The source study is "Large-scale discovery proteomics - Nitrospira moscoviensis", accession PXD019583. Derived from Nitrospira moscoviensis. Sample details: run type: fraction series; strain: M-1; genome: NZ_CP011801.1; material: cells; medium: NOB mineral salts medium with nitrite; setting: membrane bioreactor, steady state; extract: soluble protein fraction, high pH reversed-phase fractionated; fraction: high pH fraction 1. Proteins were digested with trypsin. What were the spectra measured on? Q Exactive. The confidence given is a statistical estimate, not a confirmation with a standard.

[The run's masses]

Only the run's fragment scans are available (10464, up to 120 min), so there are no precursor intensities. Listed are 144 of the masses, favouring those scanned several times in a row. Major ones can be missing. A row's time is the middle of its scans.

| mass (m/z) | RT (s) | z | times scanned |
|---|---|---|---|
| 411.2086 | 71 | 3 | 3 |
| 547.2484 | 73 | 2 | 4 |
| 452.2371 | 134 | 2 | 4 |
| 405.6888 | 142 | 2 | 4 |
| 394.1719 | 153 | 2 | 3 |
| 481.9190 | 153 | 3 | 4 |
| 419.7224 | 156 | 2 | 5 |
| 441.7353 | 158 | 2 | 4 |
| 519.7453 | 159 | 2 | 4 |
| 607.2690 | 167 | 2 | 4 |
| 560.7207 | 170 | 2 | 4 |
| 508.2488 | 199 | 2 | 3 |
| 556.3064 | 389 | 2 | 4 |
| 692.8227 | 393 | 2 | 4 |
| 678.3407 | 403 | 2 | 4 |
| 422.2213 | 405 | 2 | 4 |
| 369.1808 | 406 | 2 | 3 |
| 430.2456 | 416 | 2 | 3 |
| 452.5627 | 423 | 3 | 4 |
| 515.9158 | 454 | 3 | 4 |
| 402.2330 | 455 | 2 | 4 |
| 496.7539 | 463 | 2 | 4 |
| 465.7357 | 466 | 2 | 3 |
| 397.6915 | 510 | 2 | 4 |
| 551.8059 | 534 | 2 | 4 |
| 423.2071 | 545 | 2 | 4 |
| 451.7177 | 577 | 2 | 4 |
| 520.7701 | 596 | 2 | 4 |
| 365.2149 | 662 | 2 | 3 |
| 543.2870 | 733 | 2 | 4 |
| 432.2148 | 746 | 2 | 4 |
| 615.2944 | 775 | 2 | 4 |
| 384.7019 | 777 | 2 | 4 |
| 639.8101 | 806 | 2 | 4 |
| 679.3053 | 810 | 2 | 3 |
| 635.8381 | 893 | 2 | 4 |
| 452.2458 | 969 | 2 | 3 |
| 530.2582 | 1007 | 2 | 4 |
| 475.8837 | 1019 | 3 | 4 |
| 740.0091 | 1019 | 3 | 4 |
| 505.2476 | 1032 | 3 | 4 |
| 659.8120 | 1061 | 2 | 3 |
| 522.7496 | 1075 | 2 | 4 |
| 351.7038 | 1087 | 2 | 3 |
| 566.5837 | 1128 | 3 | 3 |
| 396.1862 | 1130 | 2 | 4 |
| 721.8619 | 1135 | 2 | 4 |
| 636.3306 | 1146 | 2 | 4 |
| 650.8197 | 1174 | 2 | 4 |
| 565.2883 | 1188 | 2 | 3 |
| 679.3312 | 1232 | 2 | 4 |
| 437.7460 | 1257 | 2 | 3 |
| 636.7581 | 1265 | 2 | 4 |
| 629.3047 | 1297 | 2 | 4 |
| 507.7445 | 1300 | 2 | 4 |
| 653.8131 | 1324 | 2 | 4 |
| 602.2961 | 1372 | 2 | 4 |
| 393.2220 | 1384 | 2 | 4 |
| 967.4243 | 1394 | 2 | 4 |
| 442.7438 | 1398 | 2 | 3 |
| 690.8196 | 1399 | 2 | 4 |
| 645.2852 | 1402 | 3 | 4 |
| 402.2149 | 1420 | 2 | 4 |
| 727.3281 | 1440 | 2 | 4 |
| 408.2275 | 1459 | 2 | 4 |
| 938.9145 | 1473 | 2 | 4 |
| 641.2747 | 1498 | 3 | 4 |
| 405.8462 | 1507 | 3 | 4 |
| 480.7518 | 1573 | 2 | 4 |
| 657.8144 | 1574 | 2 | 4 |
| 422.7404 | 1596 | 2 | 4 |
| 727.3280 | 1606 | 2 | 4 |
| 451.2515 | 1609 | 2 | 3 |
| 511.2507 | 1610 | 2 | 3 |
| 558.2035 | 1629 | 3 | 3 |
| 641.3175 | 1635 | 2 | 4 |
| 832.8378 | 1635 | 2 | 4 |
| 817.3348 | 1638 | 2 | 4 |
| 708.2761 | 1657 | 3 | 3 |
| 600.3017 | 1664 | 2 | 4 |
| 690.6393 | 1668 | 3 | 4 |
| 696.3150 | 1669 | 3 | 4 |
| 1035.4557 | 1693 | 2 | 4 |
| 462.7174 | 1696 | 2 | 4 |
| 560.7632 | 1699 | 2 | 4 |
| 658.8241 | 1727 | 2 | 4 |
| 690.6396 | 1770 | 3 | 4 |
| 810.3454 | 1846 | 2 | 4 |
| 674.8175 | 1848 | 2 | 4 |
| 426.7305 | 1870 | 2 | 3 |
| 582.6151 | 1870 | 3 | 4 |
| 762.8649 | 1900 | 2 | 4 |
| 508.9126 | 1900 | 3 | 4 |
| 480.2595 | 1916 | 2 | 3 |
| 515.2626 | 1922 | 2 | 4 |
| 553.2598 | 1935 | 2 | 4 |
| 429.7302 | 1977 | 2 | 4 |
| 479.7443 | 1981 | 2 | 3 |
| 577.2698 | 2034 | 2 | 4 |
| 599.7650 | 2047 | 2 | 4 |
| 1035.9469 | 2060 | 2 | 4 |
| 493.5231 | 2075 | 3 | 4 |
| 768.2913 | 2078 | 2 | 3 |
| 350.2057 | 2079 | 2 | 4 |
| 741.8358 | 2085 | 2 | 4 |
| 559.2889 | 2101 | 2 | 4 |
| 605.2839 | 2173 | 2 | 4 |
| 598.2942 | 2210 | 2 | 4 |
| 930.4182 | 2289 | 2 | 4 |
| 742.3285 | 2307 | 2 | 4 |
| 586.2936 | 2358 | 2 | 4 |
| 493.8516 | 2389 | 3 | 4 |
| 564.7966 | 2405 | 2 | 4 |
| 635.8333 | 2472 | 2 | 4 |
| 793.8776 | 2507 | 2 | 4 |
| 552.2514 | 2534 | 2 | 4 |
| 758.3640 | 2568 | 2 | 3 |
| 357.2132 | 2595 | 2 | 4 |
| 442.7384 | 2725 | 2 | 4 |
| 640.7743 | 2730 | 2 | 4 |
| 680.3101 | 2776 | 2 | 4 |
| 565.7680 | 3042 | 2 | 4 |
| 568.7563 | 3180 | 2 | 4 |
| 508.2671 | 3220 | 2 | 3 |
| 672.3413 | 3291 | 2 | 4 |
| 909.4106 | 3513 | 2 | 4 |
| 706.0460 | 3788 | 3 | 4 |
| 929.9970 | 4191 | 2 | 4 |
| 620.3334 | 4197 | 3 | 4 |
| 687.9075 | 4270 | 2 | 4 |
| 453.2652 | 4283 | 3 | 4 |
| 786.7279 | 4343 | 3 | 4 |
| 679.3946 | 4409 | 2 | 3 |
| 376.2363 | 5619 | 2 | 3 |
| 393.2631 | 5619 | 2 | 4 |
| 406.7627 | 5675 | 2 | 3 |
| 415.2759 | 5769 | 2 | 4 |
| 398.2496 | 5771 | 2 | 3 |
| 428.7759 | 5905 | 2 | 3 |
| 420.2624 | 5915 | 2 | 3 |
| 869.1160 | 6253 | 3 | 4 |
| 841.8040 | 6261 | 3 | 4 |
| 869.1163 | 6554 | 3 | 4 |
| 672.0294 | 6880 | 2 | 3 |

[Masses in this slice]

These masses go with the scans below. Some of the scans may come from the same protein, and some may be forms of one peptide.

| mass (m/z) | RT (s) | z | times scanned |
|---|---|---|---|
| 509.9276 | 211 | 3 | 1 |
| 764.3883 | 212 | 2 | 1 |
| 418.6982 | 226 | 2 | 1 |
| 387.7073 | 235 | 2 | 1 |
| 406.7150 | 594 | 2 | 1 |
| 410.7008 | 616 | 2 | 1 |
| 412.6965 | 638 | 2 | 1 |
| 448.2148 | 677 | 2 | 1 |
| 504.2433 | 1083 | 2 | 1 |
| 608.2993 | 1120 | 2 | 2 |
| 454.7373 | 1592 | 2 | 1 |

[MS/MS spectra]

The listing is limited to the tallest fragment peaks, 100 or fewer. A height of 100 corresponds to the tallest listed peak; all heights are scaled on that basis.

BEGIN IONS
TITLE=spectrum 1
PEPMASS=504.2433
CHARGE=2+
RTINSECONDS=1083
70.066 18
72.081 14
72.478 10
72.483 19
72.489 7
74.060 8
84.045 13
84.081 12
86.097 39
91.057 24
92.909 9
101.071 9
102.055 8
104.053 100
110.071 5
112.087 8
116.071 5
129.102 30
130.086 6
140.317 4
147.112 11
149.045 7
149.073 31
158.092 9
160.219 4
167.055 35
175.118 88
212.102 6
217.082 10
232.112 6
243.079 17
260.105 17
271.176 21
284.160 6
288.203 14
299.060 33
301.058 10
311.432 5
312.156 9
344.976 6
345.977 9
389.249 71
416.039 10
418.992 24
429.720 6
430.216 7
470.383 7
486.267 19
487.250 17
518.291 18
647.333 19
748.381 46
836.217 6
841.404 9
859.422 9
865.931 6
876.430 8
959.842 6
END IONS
Best hit: MQTEETLR, probability 0.99
Protein: Oxygen sensor histidine kinase NreB (NITMOv2_2759, A0A0K2GE79)
Peak identities: 74.060 is T immonium, 84.045 is E-H2O immonium, 86.097 is L/I immonium, 101.071 is Q immonium, 102.055 is E immonium, 104.053 is M immonium, 112.087 is R-NH3 immonium, 158.092 is y1-NH3, 175.118 is y1, 232.112 is a2, 243.079 is b2-NH3, 260.105 is b2, 271.176 is y2-NH3, 288.203 is y2, 389.249 is y3, 429.720 is y7-H2O++, 518.291 is y4, 647.333 is y5, 748.381 is y6, 876.430 is y7

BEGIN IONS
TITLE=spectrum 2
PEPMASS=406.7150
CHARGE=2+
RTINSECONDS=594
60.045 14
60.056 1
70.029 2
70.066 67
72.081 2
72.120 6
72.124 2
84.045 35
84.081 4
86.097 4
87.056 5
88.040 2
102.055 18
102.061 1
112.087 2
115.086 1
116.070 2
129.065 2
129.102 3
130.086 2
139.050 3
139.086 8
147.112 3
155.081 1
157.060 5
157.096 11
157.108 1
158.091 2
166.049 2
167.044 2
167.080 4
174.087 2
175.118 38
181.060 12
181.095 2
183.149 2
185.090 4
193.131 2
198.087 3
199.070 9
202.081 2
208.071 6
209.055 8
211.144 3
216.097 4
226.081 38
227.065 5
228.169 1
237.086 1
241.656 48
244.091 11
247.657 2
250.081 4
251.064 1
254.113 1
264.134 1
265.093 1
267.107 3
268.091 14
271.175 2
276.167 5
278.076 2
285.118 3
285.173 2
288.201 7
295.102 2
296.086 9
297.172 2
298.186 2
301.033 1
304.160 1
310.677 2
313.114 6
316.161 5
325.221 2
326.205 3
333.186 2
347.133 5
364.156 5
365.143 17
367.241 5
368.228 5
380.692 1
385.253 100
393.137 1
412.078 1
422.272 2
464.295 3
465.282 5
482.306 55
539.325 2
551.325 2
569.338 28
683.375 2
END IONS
Best hit: ENSPPLR, probability 0.99
Protein: Uncharacterized protein (NITMOv2_4347, A0A0K2GID2)
Peak identities: 60.045 is S immonium, 70.066 is P immonium, 84.045 is E-H2O immonium, 86.097 is L/I immonium, 87.056 is N immonium, 102.055 is a1, 112.087 is R-NH3 immonium, 157.096 is SP-CO internal, 157.108 is y1-H2O, 158.091 is y1-NH3, 167.080 is SP-H2O internal, 174.087 is NS-CO internal, 175.118 is y1, 183.149 is PL-CO internal, 185.090 is SP internal, 202.081 is NS internal, 211.144 is PL internal, 216.097 is a2, 226.081 is b2-H2O, 227.065 is b2-NH3, 241.656 is y4++, 244.091 is b2, 271.175 is y2-NH3, 276.167 is y5-H2O++, 285.173 is y5++, 288.201 is y2, 313.114 is b3-H2O, 333.186 is y6-H2O++, 367.241 is y3-H2O, 368.228 is y3-NH3, 385.253 is y3, 464.295 is y4-H2O, 465.282 is y4-NH3, 482.306 is y4, 551.325 is y5-H2O, 569.338 is y5, 683.375 is y6

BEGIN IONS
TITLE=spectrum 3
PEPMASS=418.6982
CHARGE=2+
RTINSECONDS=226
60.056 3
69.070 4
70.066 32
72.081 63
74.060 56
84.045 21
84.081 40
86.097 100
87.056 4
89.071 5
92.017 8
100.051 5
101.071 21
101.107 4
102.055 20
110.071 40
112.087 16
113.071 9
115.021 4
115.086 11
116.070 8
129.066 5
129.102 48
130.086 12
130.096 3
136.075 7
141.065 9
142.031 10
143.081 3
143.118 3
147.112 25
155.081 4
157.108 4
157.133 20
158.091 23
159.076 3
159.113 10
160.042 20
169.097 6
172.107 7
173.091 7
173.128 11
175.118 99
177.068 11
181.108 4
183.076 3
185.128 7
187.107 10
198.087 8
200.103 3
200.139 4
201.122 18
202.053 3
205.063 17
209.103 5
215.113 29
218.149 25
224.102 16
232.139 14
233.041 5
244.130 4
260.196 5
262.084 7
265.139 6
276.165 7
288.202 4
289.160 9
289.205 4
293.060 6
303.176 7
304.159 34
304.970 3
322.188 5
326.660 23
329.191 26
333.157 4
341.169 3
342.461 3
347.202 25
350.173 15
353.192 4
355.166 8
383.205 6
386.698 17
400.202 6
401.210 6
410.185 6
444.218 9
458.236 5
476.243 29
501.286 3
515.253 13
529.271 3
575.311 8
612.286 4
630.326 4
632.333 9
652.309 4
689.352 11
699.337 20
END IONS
Best hit: M[Oxidation]GGVEATR, probability 0.99
Protein: Transcriptional regulatory protein LiaR (liaR, A0A0K2G7I0)
Peak identities: 72.081 is V immonium, 74.060 is T immonium, 84.045 is E-H2O immonium, 102.055 is E immonium, 112.087 is R-NH3 immonium, 141.065 is b2-CH4SO, 157.108 is y1-H2O, 158.091 is y1-NH3, 175.118 is y1, 177.068 is a2, 198.087 is b3-CH4SO, 205.063 is b2, 262.084 is b3, 276.165 is y2, 329.191 is y3-H2O, 347.202 is y3, 386.698 is p-CH4SO++, 410.185 is p-NH3++, 458.236 is y4-H2O, 476.243 is y4, 575.311 is y5, 632.333 is y6, 689.352 is y7

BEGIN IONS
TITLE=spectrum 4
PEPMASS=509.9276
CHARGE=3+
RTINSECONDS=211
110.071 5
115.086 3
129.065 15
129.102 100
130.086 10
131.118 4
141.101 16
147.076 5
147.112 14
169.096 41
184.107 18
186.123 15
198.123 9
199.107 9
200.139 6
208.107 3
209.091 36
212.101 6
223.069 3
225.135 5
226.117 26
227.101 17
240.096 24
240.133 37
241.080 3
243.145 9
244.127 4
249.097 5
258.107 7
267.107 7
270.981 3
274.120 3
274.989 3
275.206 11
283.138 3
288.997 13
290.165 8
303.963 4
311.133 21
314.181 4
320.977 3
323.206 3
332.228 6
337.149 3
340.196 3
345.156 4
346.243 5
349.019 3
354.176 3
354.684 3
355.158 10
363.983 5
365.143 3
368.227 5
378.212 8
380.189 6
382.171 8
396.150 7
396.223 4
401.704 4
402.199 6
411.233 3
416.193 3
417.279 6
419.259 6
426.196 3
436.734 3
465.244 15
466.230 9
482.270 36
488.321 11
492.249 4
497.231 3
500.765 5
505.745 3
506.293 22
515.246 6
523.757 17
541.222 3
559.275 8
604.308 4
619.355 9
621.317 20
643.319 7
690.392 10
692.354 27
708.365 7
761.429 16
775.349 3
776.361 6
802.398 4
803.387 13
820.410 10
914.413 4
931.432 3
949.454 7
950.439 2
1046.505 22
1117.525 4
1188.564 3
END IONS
Best hit: NKPAAPEQADSSGKK, probability 0.99
Protein: Membrane protein insertase YidC (oxaA, A0A0K2G780)
Peak identities: 129.102 is y1-H2O, 130.086 is y1-NH3, 147.112 is y1, 225.135 is b2-H2O, 226.117 is b2-NH3, 240.133 is PAA internal, 243.145 is b2, 275.206 is y2, 290.165 is b6++, 332.228 is y3, 337.149 is PEQ-H2O internal, 340.196 is b3, 354.684 is b7++, 355.158 is PEQ internal, 368.227 is KPAA internal, 401.704 is y8-H2O++, 402.199 is y8-NH3++, 411.233 is b4, 419.259 is y4, 426.196 is APEQ internal, 465.244 is b5-NH3, 466.230 is y9-H2O++, 482.270 is b5, 506.293 is y5, 515.246 is y10-NH3++, 523.757 is y10++, 541.222 is PEQAD internal, 559.275 is y11++, 621.317 is y6, 643.319 is y13++, 692.354 is y7, 708.365 is b7, 802.398 is y8-H2O, 803.387 is y8-NH3, 820.410 is y8, 949.454 is y9, 1046.505 is y10

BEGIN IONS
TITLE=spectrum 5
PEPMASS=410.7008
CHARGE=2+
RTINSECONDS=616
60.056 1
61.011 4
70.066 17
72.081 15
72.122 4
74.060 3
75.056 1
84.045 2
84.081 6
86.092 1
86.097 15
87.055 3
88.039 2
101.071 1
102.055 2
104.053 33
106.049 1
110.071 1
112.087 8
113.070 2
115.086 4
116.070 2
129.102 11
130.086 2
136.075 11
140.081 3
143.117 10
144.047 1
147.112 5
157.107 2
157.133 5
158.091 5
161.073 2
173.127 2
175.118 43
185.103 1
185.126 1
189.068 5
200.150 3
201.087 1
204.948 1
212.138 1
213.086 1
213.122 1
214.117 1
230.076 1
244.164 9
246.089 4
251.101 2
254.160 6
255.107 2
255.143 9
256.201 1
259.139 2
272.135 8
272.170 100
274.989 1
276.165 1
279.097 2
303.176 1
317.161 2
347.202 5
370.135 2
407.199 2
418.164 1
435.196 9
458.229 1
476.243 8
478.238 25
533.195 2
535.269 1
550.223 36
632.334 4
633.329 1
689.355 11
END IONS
Relative to scan 3, this peptide measures about 15.99 Da lighter. Recurring here: scan 3's y1, y2, y3, y4, y6 and y7. Moved by the same mass: that scan's b2 to 189.068, b3 to 246.089.
Best hit: MGGVEATR, probability 0.99
Protein: Transcriptional regulatory protein LiaR (liaR, A0A0K2G7I0)
Peak identities: 72.081 is V immonium, 74.060 is T immonium, 84.045 is E-H2O immonium, 102.055 is E immonium, 104.053 is M immonium, 112.087 is R-NH3 immonium, 157.107 is y1-H2O, 158.091 is y1-NH3, 161.073 is a2, 175.118 is y1, 189.068 is b2, 214.117 is GGV internal, 246.089 is b3, 259.139 is y2-NH3, 276.165 is y2, 347.202 is y3, 458.229 is y4-H2O, 476.243 is y4, 632.334 is y6, 689.355 is y7

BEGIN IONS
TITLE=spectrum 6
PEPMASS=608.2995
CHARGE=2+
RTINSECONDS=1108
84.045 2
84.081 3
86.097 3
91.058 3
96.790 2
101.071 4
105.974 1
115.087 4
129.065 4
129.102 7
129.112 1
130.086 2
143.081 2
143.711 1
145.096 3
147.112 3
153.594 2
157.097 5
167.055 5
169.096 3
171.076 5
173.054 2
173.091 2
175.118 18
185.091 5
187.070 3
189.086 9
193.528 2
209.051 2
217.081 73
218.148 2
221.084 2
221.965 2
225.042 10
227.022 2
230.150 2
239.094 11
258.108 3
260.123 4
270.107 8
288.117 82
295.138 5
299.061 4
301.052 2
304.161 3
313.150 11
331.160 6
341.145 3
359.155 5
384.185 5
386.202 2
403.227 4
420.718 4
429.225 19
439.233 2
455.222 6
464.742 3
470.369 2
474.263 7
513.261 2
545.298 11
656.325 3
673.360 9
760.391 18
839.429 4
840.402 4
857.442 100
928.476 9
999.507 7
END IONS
Best hit: TDAAPSQAAVER, probability 0.99
Protein: Membrane protein insertase YidC (oxaA, A0A0K2G780)
Peak identities: 84.045 is E-H2O immonium, 101.071 is Q immonium, 115.087 is AA-CO internal, 129.112 is R immonium, 143.081 is AA internal, 157.097 is PS-CO internal, 169.096 is AP internal, 175.118 is y1, 185.091 is PS internal, 187.070 is DA internal, 189.086 is a2, 217.081 is b2, 258.108 is DAA internal, 260.123 is a3, 270.107 is b3-H2O, 288.117 is b3, 295.138 is PSQ-H2O internal, 304.161 is y2, 313.150 is PSQ internal, 331.160 is a4, 341.145 is b4-H2O, 359.155 is b4, 384.185 is APSQ internal, 386.202 is y3-NH3, 403.227 is y3, 429.225 is y8++, 455.222 is PSQAA internal, 464.742 is y9++, 474.263 is y4, 545.298 is y5, 656.325 is y6-NH3, 673.360 is y6, 760.391 is y7, 839.429 is y8-H2O, 857.442 is y8, 928.476 is y9, 999.507 is y10

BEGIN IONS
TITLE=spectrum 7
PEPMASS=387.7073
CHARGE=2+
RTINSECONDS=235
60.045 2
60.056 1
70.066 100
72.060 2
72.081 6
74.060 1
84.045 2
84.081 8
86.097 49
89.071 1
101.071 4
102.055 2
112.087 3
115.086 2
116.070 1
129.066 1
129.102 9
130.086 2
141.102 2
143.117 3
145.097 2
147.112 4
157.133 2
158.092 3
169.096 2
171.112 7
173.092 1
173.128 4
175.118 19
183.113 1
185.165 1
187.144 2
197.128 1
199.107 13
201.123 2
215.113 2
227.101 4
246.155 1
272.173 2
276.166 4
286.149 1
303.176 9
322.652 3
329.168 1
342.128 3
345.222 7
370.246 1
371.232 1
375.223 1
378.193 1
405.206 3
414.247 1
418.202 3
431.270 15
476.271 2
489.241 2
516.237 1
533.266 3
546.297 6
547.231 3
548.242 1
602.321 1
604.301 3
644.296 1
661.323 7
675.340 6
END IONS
Best hit: LGAQETR, probability 0.99
Protein: TonB C-terminal domain-containing protein (NITMOv2_4545, A0A0K2GJ92)
Peak identities: 74.060 is T immonium, 84.045 is E-H2O immonium, 86.097 is L/I immonium, 101.071 is Q immonium, 102.055 is E immonium, 112.087 is R-NH3 immonium, 143.117 is a2, 158.092 is y1-NH3, 171.112 is b2, 175.118 is y1, 276.166 is y2, 322.652 is y6-NH3++, 405.206 is y3, 516.237 is y4-NH3, 533.266 is y4, 604.301 is y5, 644.296 is y6-NH3, 661.323 is y6

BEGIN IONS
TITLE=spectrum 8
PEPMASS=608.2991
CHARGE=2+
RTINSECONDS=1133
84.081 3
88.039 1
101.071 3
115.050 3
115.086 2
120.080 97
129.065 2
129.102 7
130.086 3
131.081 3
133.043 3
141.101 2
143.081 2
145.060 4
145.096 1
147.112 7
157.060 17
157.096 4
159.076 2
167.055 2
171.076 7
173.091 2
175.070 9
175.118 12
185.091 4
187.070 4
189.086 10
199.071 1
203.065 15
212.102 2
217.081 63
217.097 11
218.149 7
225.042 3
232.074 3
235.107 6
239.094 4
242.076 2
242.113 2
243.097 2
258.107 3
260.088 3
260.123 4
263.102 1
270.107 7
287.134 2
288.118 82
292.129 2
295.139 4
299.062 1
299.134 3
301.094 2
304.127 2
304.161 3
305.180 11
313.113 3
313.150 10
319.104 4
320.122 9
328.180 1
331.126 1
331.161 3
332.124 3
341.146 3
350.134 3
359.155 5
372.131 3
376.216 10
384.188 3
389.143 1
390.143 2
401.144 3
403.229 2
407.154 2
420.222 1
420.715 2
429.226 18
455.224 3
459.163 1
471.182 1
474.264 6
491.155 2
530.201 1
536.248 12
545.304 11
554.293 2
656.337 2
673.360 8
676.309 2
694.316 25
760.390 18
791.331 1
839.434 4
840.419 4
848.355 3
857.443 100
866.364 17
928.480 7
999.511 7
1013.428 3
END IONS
Same precursor as scan 6 and at about the same time. Recurring here: scan 6's y4, y5, y6, y7, y8, y8++, y9 and y10.
Best hit: TDAAPSQAAVER, probability 0.99
Protein: Membrane protein insertase YidC (oxaA, A0A0K2G780)
Peak identities: 88.039 is D immonium, 101.071 is Q immonium, 115.086 is AA-CO internal, 143.081 is AA internal, 157.096 is PS-CO internal, 159.076 is DA-CO internal, 175.118 is y1, 185.091 is PS internal, 187.070 is DA internal, 189.086 is a2, 199.071 is b2-H2O, 217.081 is b2, 258.107 is DAA internal, 260.123 is a3, 270.107 is b3-H2O, 287.134 is y2-NH3, 288.118 is b3, 295.139 is PSQ-H2O internal, 304.161 is y2, 313.150 is PSQ internal, 328.180 is y6-H2O++, 331.161 is a4, 341.146 is b4-H2O, 359.155 is b4, 384.188 is APSQ internal, 403.229 is y3, 420.222 is y8-H2O++, 420.715 is y8-NH3++, 429.226 is y8++, 455.224 is PSQAA internal, 474.264 is y4, 545.304 is y5, 554.293 is PSQAAV internal, 656.337 is y6-NH3, 673.360 is y6, 760.390 is y7, 839.434 is y8-H2O, 840.419 is y8-NH3, 857.443 is y8, 928.480 is y9, 999.511 is y10

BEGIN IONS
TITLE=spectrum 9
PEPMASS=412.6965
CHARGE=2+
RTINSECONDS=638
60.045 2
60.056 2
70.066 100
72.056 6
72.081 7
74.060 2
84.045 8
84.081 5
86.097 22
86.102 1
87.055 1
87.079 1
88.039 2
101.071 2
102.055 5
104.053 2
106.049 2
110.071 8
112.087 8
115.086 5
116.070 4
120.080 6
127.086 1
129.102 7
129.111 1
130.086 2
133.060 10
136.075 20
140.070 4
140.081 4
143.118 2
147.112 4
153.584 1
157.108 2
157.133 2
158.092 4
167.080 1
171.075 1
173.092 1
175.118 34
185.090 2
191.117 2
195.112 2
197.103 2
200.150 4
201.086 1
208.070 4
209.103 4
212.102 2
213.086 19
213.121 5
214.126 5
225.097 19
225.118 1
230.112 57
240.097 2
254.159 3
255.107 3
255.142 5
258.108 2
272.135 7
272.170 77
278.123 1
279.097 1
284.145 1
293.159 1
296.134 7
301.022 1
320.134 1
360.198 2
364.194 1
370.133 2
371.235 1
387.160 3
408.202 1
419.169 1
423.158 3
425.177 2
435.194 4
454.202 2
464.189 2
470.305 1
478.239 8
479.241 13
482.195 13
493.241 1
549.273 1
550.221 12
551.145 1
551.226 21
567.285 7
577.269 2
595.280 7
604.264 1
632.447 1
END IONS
Best hit: SHAEGLPN, probability 0.99
Protein: Acetoacetate metabolism regulatory protein AtoC (atoC, A0A0K2GCK2)
Peak identities: 60.045 is a1, 70.066 is P immonium, 84.045 is E-H2O immonium, 86.097 is L/I immonium, 87.055 is N immonium, 102.055 is E immonium, 110.071 is H immonium, 133.060 is y1, 173.092 is AE-CO internal, 197.103 is a2, 201.086 is AE internal, 209.103 is HA internal, 212.102 is y2-H2O, 213.086 is y2-NH3, 225.097 is b2, 230.112 is y2, 240.097 is AEG-H2O internal, 258.108 is AEG internal, 278.123 is b3-H2O, 296.134 is b3, 425.177 is b4, 454.202 is a5, 464.189 is b5-H2O, 482.195 is b5, 567.285 is a6, 577.269 is b6-H2O, 595.280 is b6

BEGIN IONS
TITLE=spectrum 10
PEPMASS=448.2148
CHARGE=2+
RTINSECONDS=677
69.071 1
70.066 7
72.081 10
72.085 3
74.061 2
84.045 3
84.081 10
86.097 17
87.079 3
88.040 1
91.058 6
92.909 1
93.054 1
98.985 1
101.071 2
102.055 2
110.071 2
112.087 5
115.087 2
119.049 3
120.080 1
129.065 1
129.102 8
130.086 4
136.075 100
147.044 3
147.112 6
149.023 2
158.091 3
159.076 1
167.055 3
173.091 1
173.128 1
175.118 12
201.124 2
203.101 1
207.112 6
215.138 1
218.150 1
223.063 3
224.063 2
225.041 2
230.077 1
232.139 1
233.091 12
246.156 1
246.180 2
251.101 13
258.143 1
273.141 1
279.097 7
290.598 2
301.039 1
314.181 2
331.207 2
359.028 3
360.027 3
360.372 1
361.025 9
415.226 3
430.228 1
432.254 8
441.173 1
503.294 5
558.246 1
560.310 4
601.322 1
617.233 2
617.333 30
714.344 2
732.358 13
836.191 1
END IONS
Best hit: YDGGATGVR, probability 0.99
Protein: Membrane protein insertase YidC (oxaA, A0A0K2G780)
Peak identities: 72.081 is V immonium, 74.061 is T immonium, 88.040 is D immonium, 101.071 is GA-CO internal, 112.087 is R-NH3 immonium, 129.065 is GA internal, 136.075 is Y immonium, 158.091 is y1-NH3, 159.076 is TG internal, 173.091 is AT internal, 175.118 is y1, 230.077 is DGG internal, 251.101 is a2, 258.143 is TGV internal, 279.097 is b2, 314.181 is y3-NH3, 331.207 is y3, 415.226 is y4-NH3, 432.254 is y4, 503.294 is y5, 560.310 is y6, 617.333 is y7, 714.344 is y8-H2O, 732.358 is y8

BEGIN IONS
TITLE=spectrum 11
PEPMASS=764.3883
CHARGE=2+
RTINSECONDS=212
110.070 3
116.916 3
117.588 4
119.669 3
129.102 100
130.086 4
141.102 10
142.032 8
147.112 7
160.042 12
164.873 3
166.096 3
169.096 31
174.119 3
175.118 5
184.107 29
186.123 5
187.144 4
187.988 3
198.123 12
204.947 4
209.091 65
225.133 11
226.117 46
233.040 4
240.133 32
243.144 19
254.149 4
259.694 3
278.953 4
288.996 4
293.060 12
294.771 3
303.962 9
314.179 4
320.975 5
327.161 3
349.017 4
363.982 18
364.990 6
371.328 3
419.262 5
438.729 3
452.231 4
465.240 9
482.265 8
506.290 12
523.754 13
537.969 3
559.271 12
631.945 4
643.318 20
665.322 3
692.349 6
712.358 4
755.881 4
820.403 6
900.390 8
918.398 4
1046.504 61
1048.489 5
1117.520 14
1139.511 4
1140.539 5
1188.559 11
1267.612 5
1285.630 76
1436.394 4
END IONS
Same neutral mass as scan 4, at another charge and at about the same time. The peaks in common include scan 4's y4, y5, y7, y8, y10, y10++, y11++ and y13++.
Best hit: NKPAAPEQADSSGKK, probability 0.99
Protein: Membrane protein insertase YidC (oxaA, A0A0K2G780)
Peak identities: 129.102 is y1-H2O, 130.086 is y1-NH3, 147.112 is y1, 225.133 is b2-H2O, 226.117 is b2-NH3, 240.133 is PAA internal, 243.144 is b2, 419.262 is y4, 465.240 is b5-NH3, 482.265 is b5, 506.290 is y5, 523.754 is y10++, 559.271 is y11++, 643.318 is y13++, 692.349 is y7, 755.881 is p-NH3++, 820.403 is y8, 1046.504 is y10, 1117.520 is y11, 1188.559 is y12, 1267.612 is y13-H2O, 1285.630 is y13

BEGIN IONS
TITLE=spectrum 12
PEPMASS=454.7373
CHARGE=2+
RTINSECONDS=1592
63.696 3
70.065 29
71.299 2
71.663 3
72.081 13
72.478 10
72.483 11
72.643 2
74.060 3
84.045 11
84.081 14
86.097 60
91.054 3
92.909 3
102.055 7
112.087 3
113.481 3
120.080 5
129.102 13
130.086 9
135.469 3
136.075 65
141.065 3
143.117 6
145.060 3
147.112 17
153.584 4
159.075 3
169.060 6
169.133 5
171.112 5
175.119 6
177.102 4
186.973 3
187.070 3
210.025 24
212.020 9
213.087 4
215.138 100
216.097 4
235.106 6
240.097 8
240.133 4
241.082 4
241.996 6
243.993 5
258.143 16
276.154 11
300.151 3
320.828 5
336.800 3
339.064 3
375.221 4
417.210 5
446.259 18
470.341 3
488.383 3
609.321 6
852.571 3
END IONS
Best hit: EGLYAVEK, probability 0.99
Protein: Membrane protein insertase YidC (oxaA, A0A0K2G780)
Peak identities: 72.081 is V immonium, 84.045 is E-H2O immonium, 84.081 is K-NH3 immonium, 86.097 is L/I immonium, 102.055 is a1, 129.102 is y1-H2O, 130.086 is y1-NH3, 136.075 is Y immonium, 143.117 is GL-CO internal, 147.112 is y1, 159.075 is a2, 169.060 is b2-H2O, 171.112 is GL internal, 187.070 is b2, 235.106 is YA internal, 258.143 is y2-H2O, 276.154 is y2, 300.151 is b3, 375.221 is y3, 446.259 is y4, 609.321 is y5

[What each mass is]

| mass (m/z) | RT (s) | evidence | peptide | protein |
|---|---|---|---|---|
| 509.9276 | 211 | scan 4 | NKPAAPEQADSSGKK | oxaA |
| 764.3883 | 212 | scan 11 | NKPAAPEQADSSGKK | oxaA |
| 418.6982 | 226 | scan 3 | M[Oxidation]GGVEATR | liaR |
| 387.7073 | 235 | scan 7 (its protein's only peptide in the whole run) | LGAQETR | TonB C-terminal domain-containing protein (A0A0K2GJ92) (rests on one peptide) |
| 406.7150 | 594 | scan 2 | ENSPPLR | Uncharacterized protein (A0A0K2GID2) |
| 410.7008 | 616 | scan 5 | MGGVEATR | liaR |
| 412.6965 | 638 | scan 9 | SHAEGLPN | atoC |
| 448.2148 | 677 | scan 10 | YDGGATGVR | oxaA |
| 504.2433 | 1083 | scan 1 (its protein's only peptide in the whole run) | MQTEETLR | Oxygen sensor histidine kinase NreB (A0A0K2GE79) (rests on one peptide) |
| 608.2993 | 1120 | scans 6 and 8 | TDAAPSQAAVER | oxaA |
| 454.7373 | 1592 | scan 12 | EGLYAVEK | oxaA |

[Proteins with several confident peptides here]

- Scans 4, 6, 8, 10, 11 and 12: 4 peptides of Membrane protein insertase YidC (oxaA, A0A0K2G780). These scans cover residues 57-68, 154-161, 179-187 and 549-563 of its 563 residues.